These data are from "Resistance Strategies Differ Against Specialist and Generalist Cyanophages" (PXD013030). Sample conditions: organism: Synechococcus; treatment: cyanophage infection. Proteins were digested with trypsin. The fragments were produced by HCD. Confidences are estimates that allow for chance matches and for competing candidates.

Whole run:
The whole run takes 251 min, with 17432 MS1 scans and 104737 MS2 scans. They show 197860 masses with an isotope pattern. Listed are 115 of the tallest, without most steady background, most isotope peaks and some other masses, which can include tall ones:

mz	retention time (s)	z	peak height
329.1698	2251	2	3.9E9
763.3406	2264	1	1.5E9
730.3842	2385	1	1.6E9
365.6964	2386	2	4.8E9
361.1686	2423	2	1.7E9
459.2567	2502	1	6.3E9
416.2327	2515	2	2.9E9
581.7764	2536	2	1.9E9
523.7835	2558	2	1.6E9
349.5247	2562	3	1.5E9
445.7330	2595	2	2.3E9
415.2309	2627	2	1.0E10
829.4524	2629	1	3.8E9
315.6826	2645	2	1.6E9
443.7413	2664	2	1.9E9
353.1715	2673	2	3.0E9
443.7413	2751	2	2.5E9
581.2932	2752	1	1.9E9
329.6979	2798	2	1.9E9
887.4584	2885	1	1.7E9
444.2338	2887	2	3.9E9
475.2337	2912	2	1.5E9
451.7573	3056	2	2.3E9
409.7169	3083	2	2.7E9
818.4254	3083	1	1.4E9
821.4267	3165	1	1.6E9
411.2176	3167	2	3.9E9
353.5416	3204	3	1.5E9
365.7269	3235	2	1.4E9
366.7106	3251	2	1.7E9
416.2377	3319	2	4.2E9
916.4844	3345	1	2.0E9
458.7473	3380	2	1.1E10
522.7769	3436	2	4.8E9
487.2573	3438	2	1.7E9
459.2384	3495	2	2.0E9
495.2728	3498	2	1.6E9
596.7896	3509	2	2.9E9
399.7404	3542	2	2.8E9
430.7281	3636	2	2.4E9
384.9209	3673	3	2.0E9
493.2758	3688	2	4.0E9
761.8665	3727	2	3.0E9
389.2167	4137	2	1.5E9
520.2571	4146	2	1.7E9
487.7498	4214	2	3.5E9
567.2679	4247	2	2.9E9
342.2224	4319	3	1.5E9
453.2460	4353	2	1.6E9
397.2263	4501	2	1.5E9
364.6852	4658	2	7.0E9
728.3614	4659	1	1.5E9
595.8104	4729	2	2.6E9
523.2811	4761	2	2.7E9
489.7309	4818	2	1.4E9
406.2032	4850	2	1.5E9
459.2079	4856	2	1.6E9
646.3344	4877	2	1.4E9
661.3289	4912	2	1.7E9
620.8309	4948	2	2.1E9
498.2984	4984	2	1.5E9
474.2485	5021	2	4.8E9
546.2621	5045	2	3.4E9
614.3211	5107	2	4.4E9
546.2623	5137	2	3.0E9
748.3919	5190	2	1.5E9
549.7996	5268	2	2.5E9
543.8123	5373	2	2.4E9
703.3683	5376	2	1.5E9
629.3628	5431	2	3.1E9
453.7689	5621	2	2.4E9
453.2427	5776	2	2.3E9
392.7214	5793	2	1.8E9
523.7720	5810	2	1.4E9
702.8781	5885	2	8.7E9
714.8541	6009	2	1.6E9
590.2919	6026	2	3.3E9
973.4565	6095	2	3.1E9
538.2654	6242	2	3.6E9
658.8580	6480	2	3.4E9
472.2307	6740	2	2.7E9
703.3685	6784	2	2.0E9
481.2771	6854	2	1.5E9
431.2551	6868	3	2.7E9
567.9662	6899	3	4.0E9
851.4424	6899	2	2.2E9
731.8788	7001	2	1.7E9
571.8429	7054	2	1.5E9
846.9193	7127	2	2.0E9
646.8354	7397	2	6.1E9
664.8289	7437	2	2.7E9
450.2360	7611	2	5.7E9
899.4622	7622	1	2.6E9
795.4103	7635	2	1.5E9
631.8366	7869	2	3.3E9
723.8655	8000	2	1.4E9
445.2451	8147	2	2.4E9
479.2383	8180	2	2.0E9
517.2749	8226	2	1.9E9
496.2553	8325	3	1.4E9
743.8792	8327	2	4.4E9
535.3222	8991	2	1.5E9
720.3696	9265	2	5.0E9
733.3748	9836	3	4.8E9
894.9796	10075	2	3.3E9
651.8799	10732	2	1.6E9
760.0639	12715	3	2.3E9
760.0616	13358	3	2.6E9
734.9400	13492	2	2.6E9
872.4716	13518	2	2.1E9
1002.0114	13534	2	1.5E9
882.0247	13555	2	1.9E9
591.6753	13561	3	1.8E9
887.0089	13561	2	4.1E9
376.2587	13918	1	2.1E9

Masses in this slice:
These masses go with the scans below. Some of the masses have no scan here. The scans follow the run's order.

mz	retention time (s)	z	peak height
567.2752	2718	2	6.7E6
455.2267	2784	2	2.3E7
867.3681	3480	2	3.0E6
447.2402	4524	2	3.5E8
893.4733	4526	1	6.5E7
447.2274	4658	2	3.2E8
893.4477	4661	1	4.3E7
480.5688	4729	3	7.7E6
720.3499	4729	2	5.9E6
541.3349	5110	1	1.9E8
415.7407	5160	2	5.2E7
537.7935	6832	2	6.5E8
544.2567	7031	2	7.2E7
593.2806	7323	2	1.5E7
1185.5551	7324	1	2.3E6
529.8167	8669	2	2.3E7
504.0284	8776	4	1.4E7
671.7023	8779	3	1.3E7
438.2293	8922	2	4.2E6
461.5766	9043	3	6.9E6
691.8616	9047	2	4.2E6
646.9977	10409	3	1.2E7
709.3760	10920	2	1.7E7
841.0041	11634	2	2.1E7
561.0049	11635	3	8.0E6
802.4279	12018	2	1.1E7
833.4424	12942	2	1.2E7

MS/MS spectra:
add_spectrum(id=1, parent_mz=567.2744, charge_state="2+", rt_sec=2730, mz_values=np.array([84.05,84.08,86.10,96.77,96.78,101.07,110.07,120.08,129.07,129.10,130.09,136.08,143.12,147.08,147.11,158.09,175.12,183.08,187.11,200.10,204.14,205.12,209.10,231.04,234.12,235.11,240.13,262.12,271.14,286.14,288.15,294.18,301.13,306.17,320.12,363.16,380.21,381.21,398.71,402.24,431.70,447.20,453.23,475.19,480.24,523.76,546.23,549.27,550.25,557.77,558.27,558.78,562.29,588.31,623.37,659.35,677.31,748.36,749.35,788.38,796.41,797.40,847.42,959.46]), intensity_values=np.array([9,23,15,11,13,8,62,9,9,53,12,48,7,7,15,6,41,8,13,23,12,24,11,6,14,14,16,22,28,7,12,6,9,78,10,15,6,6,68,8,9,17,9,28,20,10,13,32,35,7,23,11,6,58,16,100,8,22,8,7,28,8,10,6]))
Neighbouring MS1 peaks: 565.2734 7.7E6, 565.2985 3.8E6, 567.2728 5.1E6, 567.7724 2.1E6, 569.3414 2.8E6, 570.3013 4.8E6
Peak identities: Imm-E-H2O at 84.05; Imm-Q at 101.07; Imm-H at 110.07; internal AG at 129.07; Imm-Y at 136.08; a2 at 147.08; y1-NH3 at 158.09; y1 at 175.12; internal HA at 209.10; internal GEV at 286.14; internal YH at 301.13; b3-H2O at 320.12; y7++ at 398.71; y3 at 402.24; a4 at 447.20; b4 at 475.19; y8++ at 480.24; y9++ at 523.76; b5 at 546.23; p-H2O++ at 558.27; p-H2O++ isotope at 558.78; y5 at 588.31; y6 at 659.35; y7 at 796.41; y7 isotope at 797.40
Ranking:
- SSYHAGEVQR	90%

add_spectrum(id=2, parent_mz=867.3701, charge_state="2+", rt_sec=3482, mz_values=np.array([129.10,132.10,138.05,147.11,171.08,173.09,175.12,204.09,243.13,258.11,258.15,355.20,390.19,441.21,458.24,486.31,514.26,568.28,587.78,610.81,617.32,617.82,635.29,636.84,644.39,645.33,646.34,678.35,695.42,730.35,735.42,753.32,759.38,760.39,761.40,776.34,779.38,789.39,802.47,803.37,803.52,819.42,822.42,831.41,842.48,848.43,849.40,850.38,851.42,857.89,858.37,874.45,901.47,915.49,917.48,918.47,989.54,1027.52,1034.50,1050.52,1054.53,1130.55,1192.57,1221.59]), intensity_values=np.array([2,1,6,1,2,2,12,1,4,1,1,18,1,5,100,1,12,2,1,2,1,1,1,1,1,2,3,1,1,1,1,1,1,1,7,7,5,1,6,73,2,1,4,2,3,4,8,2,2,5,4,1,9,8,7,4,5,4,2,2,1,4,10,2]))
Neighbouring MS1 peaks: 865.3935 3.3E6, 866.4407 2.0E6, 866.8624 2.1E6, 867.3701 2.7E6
Peak identities: nothing assigned
Ranking: unknown

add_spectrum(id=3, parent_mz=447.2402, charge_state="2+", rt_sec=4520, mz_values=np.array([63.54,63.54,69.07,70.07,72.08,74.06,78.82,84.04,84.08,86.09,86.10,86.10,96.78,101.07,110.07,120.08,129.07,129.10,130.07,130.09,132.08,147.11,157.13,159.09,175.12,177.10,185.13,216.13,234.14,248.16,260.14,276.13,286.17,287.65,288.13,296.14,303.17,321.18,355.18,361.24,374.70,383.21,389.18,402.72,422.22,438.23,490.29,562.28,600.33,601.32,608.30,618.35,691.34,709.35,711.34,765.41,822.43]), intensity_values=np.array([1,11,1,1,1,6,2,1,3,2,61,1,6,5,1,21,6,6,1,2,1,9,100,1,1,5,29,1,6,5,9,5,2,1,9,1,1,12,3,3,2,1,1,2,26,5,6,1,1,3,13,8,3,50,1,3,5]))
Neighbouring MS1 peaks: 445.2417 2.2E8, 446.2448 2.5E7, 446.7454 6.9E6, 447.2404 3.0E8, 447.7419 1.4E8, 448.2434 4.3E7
Peak identities: Imm-T at 74.06; Imm-K-NH3 at 84.08; Imm-L/I at 86.10; y1-H2O at 129.10; y1-NH3 at 130.09; y1 at 147.11; a2 at 157.13; Imm-W at 159.09; b2 at 185.13; y2-H2O at 216.13; y2 at 234.14; internal TW-CO at 260.14; b3 at 286.17; internal TW at 288.13; y5-NH3++ at 296.14; y3-H2O at 303.17; y3 at 321.18; y6++ at 355.18; internal TWT at 389.18; y7-H2O++ at 402.72; y4 at 422.22; p-H2O++ at 438.23; y5 at 608.30; y6-H2O at 691.34; y6 at 709.35; y7 at 822.43
Ranking:
- AITWTSSK	99%

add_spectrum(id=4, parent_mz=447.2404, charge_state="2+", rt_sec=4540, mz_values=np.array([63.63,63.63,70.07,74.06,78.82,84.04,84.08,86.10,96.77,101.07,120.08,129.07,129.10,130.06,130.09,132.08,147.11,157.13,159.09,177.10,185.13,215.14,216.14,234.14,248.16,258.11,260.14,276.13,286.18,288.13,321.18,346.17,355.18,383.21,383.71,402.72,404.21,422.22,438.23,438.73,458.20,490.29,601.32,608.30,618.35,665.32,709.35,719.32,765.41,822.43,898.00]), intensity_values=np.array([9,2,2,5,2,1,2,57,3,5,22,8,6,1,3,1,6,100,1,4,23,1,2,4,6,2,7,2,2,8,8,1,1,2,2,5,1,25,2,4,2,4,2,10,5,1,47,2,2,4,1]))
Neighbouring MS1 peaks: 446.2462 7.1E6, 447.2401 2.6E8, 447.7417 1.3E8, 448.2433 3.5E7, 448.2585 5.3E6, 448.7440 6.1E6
The same precursor as scan 3 and at about the same time. Recurring here: scan 3's y1, y2, y3, y4, y5, y6, y6++ and y7.
Peak identities: Imm-T at 74.06; Imm-K-NH3 at 84.08; Imm-L/I at 86.10; y1-H2O at 129.10; y1-NH3 at 130.09; y1 at 147.11; a2 at 157.13; Imm-W at 159.09; b2 at 185.13; internal IT at 215.14; y2-H2O at 216.14; y2 at 234.14; internal TW-CO at 260.14; b3 at 286.18; internal TW at 288.13; y3 at 321.18; y6-H2O++ at 346.17; y6++ at 355.18; y7-H2O++ at 402.72; y4-H2O at 404.21; y4 at 422.22; p-H2O++ at 438.23; y5 at 608.30; y6 at 709.35; y7 at 822.43
Ranking:
- AITWTSSK	99%

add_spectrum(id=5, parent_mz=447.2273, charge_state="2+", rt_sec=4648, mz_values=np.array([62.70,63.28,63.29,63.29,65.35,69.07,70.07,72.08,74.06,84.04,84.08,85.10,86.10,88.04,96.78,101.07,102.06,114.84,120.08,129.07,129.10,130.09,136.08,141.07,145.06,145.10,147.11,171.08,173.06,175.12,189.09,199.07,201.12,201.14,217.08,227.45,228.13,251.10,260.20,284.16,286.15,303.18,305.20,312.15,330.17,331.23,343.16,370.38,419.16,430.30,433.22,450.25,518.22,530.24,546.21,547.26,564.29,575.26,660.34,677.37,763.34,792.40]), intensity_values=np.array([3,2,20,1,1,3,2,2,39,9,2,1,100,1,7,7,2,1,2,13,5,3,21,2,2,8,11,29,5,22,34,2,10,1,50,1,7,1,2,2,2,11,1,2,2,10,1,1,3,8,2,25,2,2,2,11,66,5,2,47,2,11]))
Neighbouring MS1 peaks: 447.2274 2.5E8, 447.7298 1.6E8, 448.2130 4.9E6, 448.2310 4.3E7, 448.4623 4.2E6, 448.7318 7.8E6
Peak identities: a1 at 74.06; Imm-Q-NH3 at 84.04; Imm-L/I at 86.10; Imm-D at 88.04; Imm-Q at 101.07; Imm-F at 120.08; y1 at 175.12; a2 at 189.09; b2-H2O at 199.07; b2 at 217.08; internal IN at 228.13; y2-NH3 at 286.15; y2 at 303.18; b3-H2O at 312.15; b3 at 330.17; internal DIN at 343.16; y3-NH3 at 433.22; y3 at 450.25; y4-NH3 at 547.26; y4 at 564.29; y5-NH3 at 660.34; y5 at 677.37; y6 at 792.40
Ranking:
- TDINFQR	99%

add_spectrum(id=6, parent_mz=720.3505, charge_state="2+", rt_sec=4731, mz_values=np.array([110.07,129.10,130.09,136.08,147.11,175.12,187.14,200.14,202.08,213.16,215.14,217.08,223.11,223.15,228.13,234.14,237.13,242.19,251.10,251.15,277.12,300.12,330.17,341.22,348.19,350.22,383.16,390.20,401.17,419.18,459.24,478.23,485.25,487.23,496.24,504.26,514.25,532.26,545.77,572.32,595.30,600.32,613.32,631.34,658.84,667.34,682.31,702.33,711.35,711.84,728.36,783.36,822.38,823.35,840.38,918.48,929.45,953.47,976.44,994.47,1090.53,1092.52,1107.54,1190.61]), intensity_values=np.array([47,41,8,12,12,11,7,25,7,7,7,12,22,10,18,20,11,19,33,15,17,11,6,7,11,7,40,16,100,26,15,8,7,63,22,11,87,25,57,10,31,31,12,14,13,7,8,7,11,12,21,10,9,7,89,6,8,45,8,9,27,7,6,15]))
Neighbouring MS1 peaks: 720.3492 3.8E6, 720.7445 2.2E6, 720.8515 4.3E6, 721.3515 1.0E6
Peak identities: Imm-H at 110.07; y1-H2O at 129.10; y1-NH3 at 130.09; Imm-Y at 136.08; y1 at 147.11; internal NS at 202.08; a2 at 223.11; internal HI-CO at 223.15; y2 at 234.14; internal VH at 237.13; b2 at 251.10; internal HI at 251.15; y3 at 348.19; internal VHI at 350.22; a4 at 459.24; b4 at 487.23; y10++ at 545.77; a5 at 572.32; y11++ at 595.30; b5 at 600.32; y6 at 682.31; p-H2O++ at 711.35; p-NH3++ at 711.84; y7 at 783.36; y8-H2O at 822.38; y8-NH3 at 823.35; y8 at 840.38; b9 at 929.45; y9 at 953.47; y10 at 1090.53; b10 at 1092.52
Ranking:
- SYVHIGTGNYNSK	99%

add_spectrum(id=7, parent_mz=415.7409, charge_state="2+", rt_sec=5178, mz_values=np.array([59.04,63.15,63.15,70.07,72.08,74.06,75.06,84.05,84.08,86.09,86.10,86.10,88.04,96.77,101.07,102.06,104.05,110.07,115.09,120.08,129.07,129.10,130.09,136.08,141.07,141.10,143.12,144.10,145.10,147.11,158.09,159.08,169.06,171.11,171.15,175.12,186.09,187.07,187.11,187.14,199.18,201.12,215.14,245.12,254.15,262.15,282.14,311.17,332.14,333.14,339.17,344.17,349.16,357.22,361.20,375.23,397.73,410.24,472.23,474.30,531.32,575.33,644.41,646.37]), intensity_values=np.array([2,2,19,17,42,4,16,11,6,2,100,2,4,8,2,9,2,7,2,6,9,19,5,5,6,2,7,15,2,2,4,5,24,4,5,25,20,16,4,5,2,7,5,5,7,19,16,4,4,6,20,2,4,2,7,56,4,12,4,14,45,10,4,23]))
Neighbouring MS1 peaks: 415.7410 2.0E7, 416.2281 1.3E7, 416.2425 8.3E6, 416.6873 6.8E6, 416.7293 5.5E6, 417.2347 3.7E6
Peak identities: Imm-V at 72.08; Imm-E-H2O at 84.05; Imm-L/I at 86.10; a1 at 102.06; internal GL-CO at 143.12; y1-NH3 at 158.09; a2 at 159.08; b2-H2O at 169.06; internal GL at 171.11; y1 at 175.12; b2 at 187.07; internal IS at 201.12; y2-NH3 at 245.12; y2 at 262.15; b3-H2O at 282.14; b4-H2O at 339.17; y3-H2O at 357.22; y3 at 375.23; y4 at 474.30; y5 at 531.32; y6 at 644.41
Ranking:
- EGLGVISR	75%
- EGIGVISR	25%

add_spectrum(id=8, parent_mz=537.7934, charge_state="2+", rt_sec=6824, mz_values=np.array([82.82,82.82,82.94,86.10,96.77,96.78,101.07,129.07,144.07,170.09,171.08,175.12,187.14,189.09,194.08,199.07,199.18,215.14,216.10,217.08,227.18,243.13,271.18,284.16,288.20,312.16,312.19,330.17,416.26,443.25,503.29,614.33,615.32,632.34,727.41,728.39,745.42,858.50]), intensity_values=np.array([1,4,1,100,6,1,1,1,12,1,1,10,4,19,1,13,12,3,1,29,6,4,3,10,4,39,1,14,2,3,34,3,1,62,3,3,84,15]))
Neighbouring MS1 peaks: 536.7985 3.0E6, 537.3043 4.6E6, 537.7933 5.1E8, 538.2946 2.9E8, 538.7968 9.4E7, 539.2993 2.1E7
Peak identities: Imm-L/I at 86.10; a2 at 189.09; b2-H2O at 199.07; internal LI-CO at 199.18; internal EL-CO at 215.14; b2 at 217.08; internal LI at 227.18; internal EL at 243.13; b3-H2O at 312.16; b3 at 330.17; b4 at 443.25; y4 at 503.29; y5-H2O at 614.33; y5 at 632.34; y6-H2O at 727.41; y6-NH3 at 728.39; y6 at 745.42; y7 at 858.50
Ranking:
- SELIEEARK	80%

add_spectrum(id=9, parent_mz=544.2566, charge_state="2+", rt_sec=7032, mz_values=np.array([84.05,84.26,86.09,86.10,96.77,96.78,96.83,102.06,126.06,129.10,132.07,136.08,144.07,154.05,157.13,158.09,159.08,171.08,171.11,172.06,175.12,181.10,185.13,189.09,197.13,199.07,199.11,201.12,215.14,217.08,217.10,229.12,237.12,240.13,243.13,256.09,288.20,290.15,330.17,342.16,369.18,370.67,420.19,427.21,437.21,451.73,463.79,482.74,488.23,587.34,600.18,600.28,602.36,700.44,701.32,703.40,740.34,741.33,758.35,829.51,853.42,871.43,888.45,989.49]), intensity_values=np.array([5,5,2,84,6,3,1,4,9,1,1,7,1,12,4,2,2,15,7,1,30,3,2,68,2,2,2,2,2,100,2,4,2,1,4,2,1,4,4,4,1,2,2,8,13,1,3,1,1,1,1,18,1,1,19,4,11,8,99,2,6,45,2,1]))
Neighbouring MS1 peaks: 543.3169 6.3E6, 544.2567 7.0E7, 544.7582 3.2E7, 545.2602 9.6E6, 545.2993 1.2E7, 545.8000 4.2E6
Peak identities: Imm-E-H2O at 84.05; Imm-L/I at 86.10; Imm-E at 102.06; Imm-Y at 136.08; y1-NH3 at 158.09; internal GT at 159.08; internal IG at 171.11; y1 at 175.12; a2 at 189.09; b2-H2O at 199.07; internal EI-CO at 215.14; b2 at 217.08; internal EI at 243.13; y2 at 290.15; b3 at 330.17; y5-H2O++ at 342.16; b4-H2O at 369.18; y6-H2O++ at 370.67; y3-NH3 at 420.19; y7-H2O++ at 427.21; y3 at 437.21; b5 at 488.23; y4 at 600.28; y5 at 701.32; y6-H2O at 740.34; y6-H2O isotope at 741.33; y6 at 758.35; y7-H2O at 853.42; y7 at 871.43
Ranking:
- SEIGTYFDR	99%

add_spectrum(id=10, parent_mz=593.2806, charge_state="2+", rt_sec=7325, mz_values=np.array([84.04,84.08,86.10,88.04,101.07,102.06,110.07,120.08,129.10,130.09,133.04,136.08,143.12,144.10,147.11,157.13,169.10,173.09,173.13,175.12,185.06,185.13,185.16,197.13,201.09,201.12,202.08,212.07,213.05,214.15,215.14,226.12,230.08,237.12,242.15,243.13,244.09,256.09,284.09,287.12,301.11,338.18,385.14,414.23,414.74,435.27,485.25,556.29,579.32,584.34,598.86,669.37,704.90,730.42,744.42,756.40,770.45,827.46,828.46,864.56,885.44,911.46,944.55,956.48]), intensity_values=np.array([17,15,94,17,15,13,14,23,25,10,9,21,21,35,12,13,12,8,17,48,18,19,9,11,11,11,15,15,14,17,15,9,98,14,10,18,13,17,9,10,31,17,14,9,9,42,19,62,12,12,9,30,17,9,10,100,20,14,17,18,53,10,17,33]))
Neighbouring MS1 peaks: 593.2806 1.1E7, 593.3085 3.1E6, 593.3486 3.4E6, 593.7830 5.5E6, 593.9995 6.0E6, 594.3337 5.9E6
Peak identities: Imm-E-H2O at 84.04; Imm-L/I at 86.10; a1 at 88.04; Imm-E at 102.06; Imm-F at 120.08; Imm-Y at 136.08; internal IA-CO at 157.13; internal AE-CO at 173.09; internal SI-CO at 173.13; y1 at 175.12; internal IA at 185.13; internal AE at 201.09; internal SI at 201.12; a2 at 202.08; b2-H2O at 212.07; b2-NH3 at 213.05; b2 at 230.08; b3-NH3 at 284.09; b3 at 301.11; y2 at 338.18; y3 at 485.25; y4 at 556.29; y5 at 669.37; y6 at 756.40; y7 at 885.44; y8 at 956.48
Ranking:
- DNAESIAFYR	99%

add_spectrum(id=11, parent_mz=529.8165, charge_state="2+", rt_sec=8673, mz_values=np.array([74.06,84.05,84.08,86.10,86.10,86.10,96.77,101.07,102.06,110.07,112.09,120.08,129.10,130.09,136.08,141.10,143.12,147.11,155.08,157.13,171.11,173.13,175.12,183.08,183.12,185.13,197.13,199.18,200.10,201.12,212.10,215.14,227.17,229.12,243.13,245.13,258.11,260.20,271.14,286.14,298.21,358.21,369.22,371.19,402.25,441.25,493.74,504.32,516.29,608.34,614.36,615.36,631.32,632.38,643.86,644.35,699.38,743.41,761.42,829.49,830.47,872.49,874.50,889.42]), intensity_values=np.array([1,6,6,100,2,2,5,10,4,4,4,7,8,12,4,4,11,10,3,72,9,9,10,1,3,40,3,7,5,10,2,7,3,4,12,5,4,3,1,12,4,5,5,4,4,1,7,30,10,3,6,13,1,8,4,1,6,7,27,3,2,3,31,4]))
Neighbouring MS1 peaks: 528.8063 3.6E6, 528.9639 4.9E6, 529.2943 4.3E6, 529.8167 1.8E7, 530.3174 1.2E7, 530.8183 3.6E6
Peak identities: Imm-E-H2O at 84.05; Imm-K-NH3 at 84.08; Imm-L/I at 86.10; Imm-Q at 101.07; Imm-E at 102.06; Imm-F at 120.08; y1-H2O at 129.10; y1-NH3 at 130.09; y1 at 147.11; a2 at 157.13; b2 at 185.13; internal LL-CO at 199.18; internal LE-CO at 215.14; internal LL at 227.17; internal LE at 243.13; internal PF at 245.13; internal EQ at 258.11; y2 at 260.20; b3 at 298.21; internal PFI at 358.21; internal LEQ at 371.19; y4 at 504.32; y6-H2O at 743.41; y6 at 761.42; y7 at 874.50
Ranking:
- ALLEQPFIK	99%

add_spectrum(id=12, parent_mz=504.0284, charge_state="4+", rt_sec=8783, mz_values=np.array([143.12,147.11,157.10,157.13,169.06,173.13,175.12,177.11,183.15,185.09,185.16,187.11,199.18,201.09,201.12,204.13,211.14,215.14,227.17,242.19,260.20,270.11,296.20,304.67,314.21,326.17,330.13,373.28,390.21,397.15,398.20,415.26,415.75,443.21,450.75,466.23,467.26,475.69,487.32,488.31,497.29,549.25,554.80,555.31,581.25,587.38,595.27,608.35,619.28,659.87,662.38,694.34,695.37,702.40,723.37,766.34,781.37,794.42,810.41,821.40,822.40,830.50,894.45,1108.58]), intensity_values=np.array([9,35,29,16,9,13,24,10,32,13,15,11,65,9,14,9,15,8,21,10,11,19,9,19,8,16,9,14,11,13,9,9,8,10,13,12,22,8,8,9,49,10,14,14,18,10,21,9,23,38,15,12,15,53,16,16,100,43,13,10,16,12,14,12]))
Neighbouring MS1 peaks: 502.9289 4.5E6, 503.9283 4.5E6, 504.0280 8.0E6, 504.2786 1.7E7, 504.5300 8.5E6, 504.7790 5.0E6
Peak identities: y1 at 147.11; a2 at 157.10; b2 at 185.09; y2-H2O at 242.19; y2 at 260.20; internal PGD at 270.11; internal DPI at 326.17; internal DVD at 330.13; y3 at 373.28; internal KPGD at 398.20; y7++ at 415.75; internal DVDL at 443.21; y4 at 488.31; y8++ at 497.29; y9++ at 554.80; y9++ isotope at 555.31; y5 at 587.38; internal PGDPID at 595.27; internal PIKPGD at 608.35; y11++ at 659.87; b7 at 695.37; y6 at 702.40; y14++ at 794.42; y7 at 830.50; y9 at 1108.58
Ranking:
- SPIKPGDPIDYKDVDLLK	99%

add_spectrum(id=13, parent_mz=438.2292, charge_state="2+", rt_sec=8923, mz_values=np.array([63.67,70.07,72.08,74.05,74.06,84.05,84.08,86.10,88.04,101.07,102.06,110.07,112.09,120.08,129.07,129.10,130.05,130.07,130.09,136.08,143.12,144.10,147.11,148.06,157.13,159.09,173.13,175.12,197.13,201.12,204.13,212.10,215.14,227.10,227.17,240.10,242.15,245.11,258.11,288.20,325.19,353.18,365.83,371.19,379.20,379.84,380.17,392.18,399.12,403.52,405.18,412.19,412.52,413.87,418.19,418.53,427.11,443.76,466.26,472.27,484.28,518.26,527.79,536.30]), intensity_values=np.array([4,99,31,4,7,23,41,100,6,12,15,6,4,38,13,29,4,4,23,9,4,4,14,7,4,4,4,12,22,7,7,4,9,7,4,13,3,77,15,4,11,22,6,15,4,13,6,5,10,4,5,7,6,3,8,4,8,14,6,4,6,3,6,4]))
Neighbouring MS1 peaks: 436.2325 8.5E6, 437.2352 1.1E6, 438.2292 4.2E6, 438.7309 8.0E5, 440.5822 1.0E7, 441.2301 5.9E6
Peak identities: Imm-P at 70.07; Imm-E-H2O at 84.05; Imm-L/I at 86.10; Imm-Q at 101.07; a1 at 102.06; Imm-F at 120.08; y1-H2O at 130.05; y1 at 148.06; y2-H2O at 227.10; internal LI at 227.17; b2-H2O at 240.10; internal QL at 242.15; y2 at 245.11; b2 at 258.11; b3-H2O at 353.18; b3 at 371.19; y3 at 392.18; b4-H2O at 466.26; b4 at 484.28
Ranking:
- EQLIFPE	98%

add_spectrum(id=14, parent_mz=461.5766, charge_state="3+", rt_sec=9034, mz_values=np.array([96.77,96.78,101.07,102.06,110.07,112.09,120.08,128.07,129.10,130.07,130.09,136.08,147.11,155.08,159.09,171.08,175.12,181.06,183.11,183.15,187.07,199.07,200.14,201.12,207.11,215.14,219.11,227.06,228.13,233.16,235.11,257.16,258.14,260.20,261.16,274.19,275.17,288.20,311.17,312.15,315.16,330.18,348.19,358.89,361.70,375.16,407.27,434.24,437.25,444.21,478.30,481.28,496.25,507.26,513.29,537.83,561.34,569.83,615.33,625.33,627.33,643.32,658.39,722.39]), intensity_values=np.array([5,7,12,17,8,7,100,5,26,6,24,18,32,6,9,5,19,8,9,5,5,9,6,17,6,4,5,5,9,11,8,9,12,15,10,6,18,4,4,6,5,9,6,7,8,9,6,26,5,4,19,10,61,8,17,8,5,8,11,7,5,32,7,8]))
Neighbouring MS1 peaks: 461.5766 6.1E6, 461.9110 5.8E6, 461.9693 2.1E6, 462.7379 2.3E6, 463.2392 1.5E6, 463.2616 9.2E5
Peak identities: a1 at 102.06; Imm-R-NH3 at 112.09; Imm-F at 120.08; y1-H2O at 129.10; y1-NH3 at 130.09; y1 at 147.11; internal AF at 219.11; b2-H2O at 227.06; internal FI-CO at 233.16; y2 at 260.20; internal FI at 261.16; y6++ at 361.70; y3 at 407.27; b7-H2O++ at 444.21; y4 at 478.30; y8-CH4SO++ at 481.28; b4-H2O at 496.25; y8++ at 513.29; y9-CH4SO++ at 537.83; y5-CH4SO at 561.34; y9++ at 569.83; y5 at 625.33; y10++ at 627.33; b5-H2O at 643.32; y6-CH4SO at 658.39; y6 at 722.39
Ranking:
- EDIRFPM[+15.9949]AFIK	99%

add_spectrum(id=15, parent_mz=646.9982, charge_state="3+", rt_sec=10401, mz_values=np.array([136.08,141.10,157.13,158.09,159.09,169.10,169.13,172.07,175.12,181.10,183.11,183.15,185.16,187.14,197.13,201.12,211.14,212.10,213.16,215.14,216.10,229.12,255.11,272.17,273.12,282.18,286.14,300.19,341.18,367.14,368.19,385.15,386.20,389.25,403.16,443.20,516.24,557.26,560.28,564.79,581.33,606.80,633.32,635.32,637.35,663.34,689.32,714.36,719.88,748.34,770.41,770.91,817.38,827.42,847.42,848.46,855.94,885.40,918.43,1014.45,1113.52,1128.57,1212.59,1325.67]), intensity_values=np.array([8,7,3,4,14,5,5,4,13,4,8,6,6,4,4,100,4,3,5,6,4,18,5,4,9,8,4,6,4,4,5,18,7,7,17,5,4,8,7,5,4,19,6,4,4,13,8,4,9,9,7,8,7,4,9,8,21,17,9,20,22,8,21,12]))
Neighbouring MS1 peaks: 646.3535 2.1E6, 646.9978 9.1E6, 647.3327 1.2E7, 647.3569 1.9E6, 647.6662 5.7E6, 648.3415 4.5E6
Peak identities: y1-NH3 at 158.09; internal GN at 172.07; y1 at 175.12; internal IV-CO at 185.16; internal TL-CO at 187.14; internal TL-H2O at 197.13; a2 at 201.12; internal IV at 213.16; internal TL at 215.14; internal NT at 216.10; b2 at 229.12; internal GNT-H2O at 255.11; internal GNT at 273.12; b3 at 286.14; internal LGNT at 386.20; y3 at 389.25; y7++ at 443.20; y9++ at 557.26; y10++ at 606.80; y5 at 633.32; y11++ at 663.34; y12++ at 719.88; y13++ at 770.41; y13++ isotope at 770.91; y14++ at 827.42; y15-NH3++ at 847.42; y15++ at 855.94; y7 at 885.40; y8 at 1014.45; y9 at 1113.52; y10 at 1212.59; y11 at 1325.67
Ranking:
- DLGNTLIVVEHDEDTIR	50%
- DLGNTLLVVEHDEDTIR	50%

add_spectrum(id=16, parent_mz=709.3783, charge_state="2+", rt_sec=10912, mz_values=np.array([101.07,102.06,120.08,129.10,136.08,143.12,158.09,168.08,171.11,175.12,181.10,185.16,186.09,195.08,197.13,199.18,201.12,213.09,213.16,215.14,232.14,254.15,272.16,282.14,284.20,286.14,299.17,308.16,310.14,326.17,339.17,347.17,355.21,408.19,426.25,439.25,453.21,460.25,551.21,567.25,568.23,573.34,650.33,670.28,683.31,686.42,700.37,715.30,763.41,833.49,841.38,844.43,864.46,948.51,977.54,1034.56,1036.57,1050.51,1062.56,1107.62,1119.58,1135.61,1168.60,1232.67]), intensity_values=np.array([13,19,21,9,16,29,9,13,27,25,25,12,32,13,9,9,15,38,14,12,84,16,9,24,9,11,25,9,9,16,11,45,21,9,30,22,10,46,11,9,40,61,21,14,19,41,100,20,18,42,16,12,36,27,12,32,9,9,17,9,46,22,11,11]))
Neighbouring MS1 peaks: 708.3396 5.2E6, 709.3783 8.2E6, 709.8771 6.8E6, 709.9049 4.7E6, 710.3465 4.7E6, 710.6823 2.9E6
Peak identities: a1 at 101.07; Imm-F at 120.08; internal GL-CO at 143.12; a2 at 158.09; b2-H2O at 168.08; internal GL at 171.11; y1 at 175.12; b2 at 186.09; y2 at 232.14; b3-NH3 at 282.14; internal IDG at 286.14; b3 at 299.17; b4-NH3 at 339.17; y3 at 347.17; b5-NH3 at 453.21; y4 at 460.25; b6-H2O at 567.25; b6-NH3 at 568.23; y5 at 573.34; y6 at 686.42; p-H2O++ at 700.37; b7-NH3 at 715.30; y7 at 833.49; y8 at 948.51; y9 at 1062.56; y10 at 1119.58; b11-H2O at 1168.60; y11 at 1232.67
Ranking:
- QGLGNDFLLIDGR	99%

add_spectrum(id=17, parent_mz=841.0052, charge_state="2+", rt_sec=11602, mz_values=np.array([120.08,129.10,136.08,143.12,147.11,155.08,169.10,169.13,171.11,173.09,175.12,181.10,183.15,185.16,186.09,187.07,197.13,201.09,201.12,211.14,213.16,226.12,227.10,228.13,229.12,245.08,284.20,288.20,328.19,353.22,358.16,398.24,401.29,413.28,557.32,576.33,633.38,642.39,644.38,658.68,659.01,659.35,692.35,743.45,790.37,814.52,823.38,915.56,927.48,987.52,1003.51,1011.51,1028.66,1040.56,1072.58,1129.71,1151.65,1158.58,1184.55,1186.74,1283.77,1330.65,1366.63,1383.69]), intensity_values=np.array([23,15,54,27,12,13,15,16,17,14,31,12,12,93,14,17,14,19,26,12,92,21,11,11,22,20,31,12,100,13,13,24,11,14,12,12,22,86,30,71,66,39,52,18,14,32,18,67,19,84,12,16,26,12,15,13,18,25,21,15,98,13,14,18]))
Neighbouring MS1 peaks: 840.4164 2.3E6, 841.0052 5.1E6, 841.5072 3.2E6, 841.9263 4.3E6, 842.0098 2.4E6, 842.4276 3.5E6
Peak identities: y1 at 175.12; a2 at 185.16; b2 at 213.16; b3 at 284.20; y2 at 288.20; b4 at 398.24; y3 at 401.29; y13-H2O++ at 633.38; y13++ at 642.39; y8 at 814.52; y9 at 915.56; y10 at 1028.66; y11 at 1129.71; y13 at 1283.77
Ranking:
- IVANPGTITGSIGVIIR	50%
- IVANPGTITGSIGVILR	50%

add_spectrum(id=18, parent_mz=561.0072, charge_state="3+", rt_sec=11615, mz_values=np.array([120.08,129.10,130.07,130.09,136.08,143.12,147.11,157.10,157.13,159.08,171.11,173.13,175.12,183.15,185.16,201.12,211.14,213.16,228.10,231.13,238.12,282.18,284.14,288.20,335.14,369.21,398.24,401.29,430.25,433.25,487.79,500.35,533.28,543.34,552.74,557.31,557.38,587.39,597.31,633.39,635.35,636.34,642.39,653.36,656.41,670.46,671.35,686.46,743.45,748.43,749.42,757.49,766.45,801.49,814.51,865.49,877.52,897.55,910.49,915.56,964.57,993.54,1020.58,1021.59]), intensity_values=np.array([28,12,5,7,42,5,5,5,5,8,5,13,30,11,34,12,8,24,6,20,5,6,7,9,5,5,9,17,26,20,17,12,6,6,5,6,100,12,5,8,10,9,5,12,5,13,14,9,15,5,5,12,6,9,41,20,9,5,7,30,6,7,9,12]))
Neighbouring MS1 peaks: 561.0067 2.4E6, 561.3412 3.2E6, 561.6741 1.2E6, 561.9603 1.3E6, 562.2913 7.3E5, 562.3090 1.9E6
Peak identities: internal GV-CO at 129.10; internal VA-CO at 143.12; internal GV at 157.10; internal GT at 159.08; internal VA at 171.11; internal SI-CO at 173.13; y1 at 175.12; a2 at 185.16; internal SI at 201.12; b2 at 213.16; y2 at 288.20; internal PGTI at 369.21; b4 at 398.24; y3 at 401.29; y4 at 500.35; y5 at 557.38; y13-H2O++ at 633.39; b7-H2O at 635.35; y13++ at 642.39; b7 at 653.36; y6 at 670.46; b8-H2O at 748.43; b8-NH3 at 749.42; y7 at 757.49; b8 at 766.45; y8 at 814.51; y9-H2O at 897.55; y9 at 915.56; b11-H2O at 993.54
Ranking:
- IVANPGTITGSIGVIIR	50%
- IVANPGTITGSIGVILR	50%

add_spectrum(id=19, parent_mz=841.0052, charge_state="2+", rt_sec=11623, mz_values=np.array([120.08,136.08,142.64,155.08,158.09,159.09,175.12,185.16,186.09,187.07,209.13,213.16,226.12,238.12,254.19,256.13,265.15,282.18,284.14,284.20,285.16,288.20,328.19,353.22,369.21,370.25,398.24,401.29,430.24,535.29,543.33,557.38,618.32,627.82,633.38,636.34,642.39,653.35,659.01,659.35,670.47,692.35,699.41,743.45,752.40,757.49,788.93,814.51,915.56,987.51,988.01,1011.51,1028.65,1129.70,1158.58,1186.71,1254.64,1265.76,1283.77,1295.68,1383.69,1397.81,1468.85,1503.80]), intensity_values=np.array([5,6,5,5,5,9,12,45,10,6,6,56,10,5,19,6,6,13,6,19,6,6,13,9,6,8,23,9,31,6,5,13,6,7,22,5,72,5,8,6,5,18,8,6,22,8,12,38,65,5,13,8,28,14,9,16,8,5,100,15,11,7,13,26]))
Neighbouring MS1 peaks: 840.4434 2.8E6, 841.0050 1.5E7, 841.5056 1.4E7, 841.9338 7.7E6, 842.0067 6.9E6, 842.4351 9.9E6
Peak identities: internal PG at 155.08; y1-NH3 at 158.09; y1 at 175.12; a2 at 185.16; internal AN at 186.09; b2 at 213.16; internal PGT-H2O at 238.12; internal PGT at 256.13; b3 at 284.20; internal VAN at 285.16; y2 at 288.20; internal PGTI at 369.21; a4 at 370.25; b4 at 398.24; y3 at 401.29; b6-NH3 at 535.29; y5 at 557.38; y13-H2O++ at 633.38; b7-NH3 at 636.34; y13++ at 642.39; b7 at 653.35; y6 at 670.47; y14++ at 699.41; y7 at 757.49; y8 at 814.51; y9 at 915.56; y10 at 1028.65; y11 at 1129.70; y12 at 1186.71; y13-H2O at 1265.76; y13 at 1283.77; y14 at 1397.81; y15 at 1468.85
Ranking:
- IVANPGTITGSIGVIIR	50%
- IVANPGTITGSIGVILR	50%

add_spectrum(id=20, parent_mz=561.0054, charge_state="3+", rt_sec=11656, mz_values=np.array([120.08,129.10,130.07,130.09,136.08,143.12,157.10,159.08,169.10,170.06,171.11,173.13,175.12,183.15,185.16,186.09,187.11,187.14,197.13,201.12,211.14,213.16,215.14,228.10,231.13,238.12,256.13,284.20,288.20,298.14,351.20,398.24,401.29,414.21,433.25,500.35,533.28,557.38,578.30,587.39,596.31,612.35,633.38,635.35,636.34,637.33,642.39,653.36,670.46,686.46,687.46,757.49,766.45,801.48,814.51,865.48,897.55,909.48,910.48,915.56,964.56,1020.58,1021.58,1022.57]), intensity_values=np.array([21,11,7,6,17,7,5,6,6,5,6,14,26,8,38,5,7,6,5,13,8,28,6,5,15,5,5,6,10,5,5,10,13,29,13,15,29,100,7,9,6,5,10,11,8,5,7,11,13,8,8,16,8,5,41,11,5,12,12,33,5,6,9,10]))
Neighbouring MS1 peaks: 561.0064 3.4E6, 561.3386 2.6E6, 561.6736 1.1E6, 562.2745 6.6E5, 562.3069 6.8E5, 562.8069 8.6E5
Peak identities: internal GV-CO at 129.10; internal VA-CO at 143.12; internal GV at 157.10; internal GT at 159.08; internal VA at 171.11; internal SI-CO at 173.13; y1 at 175.12; a2 at 185.16; internal AN at 186.09; internal TI-CO at 187.14; internal TI-H2O at 197.13; internal SI at 201.12; b2 at 213.16; internal TI at 215.14; internal PGT-H2O at 238.12; internal PGT at 256.13; b3 at 284.20; y2 at 288.20; b4 at 398.24; y3 at 401.29; y4 at 500.35; y5 at 557.38; y13-H2O++ at 633.38; b7-H2O at 635.35; b7-NH3 at 636.34; b7-NH3 isotope at 637.33; y13++ at 642.39; b7 at 653.36; y6 at 670.46; y7 at 757.49; b8 at 766.45; y8 at 814.51; y9-H2O at 897.55; y9 at 915.56
Ranking:
- IVANPGTITGSIGVIIR	50%
- IVANPGTITGSIGVILR	50%

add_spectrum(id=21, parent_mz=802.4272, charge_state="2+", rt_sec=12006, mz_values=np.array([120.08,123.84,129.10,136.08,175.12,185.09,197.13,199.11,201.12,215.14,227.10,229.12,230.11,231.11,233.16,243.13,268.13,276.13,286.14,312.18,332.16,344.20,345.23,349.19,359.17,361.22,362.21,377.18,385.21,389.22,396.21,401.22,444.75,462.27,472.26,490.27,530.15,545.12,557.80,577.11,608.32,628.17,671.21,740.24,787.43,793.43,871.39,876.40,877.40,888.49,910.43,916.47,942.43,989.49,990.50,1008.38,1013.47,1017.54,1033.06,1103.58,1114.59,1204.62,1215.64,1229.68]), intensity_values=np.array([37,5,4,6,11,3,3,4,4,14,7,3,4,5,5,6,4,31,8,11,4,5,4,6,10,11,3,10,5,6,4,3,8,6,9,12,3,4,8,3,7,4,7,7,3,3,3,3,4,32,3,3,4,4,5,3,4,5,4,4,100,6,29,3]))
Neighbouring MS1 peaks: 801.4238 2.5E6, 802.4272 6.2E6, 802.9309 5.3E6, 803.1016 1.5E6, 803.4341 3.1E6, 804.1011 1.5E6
Peak identities: Imm-F at 120.08; y1 at 175.12; internal IT-H2O at 197.13; internal TP at 199.11; internal IT at 215.14; internal PE at 227.10; internal LE at 243.13; b3 at 276.13; internal FIT-H2O at 344.20; y3 at 345.23; a4 at 361.22; internal FIT at 362.21; b4 at 389.22; y8++ at 444.75; a5 at 462.27; b5-H2O at 472.26; b5 at 490.27; y10++ at 557.80; y11++ at 608.32; p-H2O++ at 793.43; y8 at 888.49; y10 at 1114.59; y11 at 1215.64
Ranking:
- AGFITPEPGFLEGLR	50%
- AGFITPEPGFLEGIR	50%

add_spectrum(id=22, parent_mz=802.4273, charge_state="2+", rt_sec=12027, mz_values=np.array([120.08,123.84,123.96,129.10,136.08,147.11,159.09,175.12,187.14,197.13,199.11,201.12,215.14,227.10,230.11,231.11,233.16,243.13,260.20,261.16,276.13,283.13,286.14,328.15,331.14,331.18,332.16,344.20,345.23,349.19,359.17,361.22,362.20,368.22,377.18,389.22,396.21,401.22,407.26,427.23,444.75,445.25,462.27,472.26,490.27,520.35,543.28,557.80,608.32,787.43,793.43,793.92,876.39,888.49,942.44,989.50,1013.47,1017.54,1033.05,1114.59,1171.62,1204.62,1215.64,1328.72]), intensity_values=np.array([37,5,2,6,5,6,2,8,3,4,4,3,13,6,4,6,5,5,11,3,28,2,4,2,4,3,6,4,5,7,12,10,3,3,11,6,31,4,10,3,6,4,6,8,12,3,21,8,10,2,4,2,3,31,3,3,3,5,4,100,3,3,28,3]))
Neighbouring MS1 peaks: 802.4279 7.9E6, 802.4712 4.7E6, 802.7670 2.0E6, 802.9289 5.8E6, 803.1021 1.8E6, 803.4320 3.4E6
Peak identities: Imm-F at 120.08; y1 at 175.12; internal IT-CO at 187.14; internal IT-H2O at 197.13; internal TP at 199.11; internal IT at 215.14; internal PE at 227.10; internal FI-CO at 233.16; internal LE at 243.13; internal FI at 261.16; b3 at 276.13; internal TPE at 328.15; internal FIT-H2O at 344.20; y3 at 345.23; a4 at 361.22; internal FIT at 362.20; b4 at 389.22; y8++ at 444.75; y8++ isotope at 445.25; a5 at 462.27; b5-H2O at 472.26; b5 at 490.27; y10++ at 557.80; y11++ at 608.32; p-H2O++ at 793.43; p-NH3++ at 793.92; y8 at 888.49; y10 at 1114.59; y11 at 1215.64; y12 at 1328.72
Ranking:
- AGFITPEPGFLEGLR	50%
- AGFITPEPGFLEGIR	50%

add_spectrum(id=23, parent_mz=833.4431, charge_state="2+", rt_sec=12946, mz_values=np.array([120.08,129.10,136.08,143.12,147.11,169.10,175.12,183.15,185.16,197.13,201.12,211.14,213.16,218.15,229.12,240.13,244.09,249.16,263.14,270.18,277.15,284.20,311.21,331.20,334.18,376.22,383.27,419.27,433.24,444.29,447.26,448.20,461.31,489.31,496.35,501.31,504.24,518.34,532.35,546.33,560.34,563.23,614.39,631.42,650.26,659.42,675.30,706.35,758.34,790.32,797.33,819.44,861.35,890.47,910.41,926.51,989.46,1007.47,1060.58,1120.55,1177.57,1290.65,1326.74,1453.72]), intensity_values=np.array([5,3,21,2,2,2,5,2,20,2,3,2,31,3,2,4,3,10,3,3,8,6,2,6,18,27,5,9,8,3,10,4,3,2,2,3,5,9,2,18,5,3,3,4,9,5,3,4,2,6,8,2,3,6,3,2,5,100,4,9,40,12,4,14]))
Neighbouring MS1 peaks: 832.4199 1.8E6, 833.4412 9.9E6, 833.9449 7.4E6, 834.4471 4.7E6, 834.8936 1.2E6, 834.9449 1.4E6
Peak identities: Imm-F at 120.08; y1-H2O at 129.10; Imm-Y at 136.08; y1 at 147.11; internal LP-CO at 183.15; a2 at 185.16; y2-NH3 at 201.12; internal LP at 211.14; b2 at 213.16; y2 at 218.15; internal YL-CO at 249.16; internal VY at 263.14; internal YL at 277.15; internal LGL at 284.20; internal YLG at 334.18; b3 at 376.22; internal VYLG at 433.24; internal YLGL at 447.26; y4 at 448.20; a4 at 461.31; b4 at 489.31; y9++ at 504.24; a5 at 518.34; b5 at 546.33; y5 at 563.23; a6 at 631.42; y6 at 650.26; b6 at 659.42; internal PLFSDD at 675.30; y7 at 797.33; y8 at 910.41; y9-H2O at 989.46; y9 at 1007.47; y10 at 1120.55; y11 at 1177.57; y12 at 1290.65; y13 at 1453.72
Ranking:
- IVYLGLPLFSDDDAK	99%

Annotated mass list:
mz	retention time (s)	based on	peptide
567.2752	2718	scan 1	SSYHAGEVQR
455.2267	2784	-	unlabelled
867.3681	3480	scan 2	unlabelled
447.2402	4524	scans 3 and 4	AITWTSSK
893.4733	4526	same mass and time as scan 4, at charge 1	AITWTSSK
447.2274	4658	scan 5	TDINFQR
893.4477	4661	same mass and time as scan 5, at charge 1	TDINFQR
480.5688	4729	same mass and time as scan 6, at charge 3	SYVHIGTGNYNSK
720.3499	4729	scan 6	SYVHIGTGNYNSK
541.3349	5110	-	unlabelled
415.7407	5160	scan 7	EGLGVISR (I or L uncertain)
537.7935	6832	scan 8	SELIEEARK (uncertain)
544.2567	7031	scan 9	SEIGTYFDR
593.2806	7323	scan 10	DNAESIAFYR
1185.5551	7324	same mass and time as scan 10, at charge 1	DNAESIAFYR
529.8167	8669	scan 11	ALLEQPFIK
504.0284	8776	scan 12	SPIKPGDPIDYKDVDLLK
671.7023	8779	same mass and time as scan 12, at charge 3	SPIKPGDPIDYKDVDLLK
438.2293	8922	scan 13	EQLIFPE
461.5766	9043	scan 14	EDIRFPM[+15.9949]AFIK
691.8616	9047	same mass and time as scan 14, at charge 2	EDIRFPM[+15.9949]AFIK
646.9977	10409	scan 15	DLGNTLIVVEHDEDTIR (I or L uncertain)
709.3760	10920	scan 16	QGLGNDFLLIDGR
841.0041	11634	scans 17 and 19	IVANPGTITGSIGVIIR (I or L uncertain)
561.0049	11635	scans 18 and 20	IVANPGTITGSIGVIIR (I or L uncertain)
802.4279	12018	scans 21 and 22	AGFITPEPGFLEGLR (I or L uncertain)
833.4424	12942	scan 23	IVYLGLPLFSDDDAK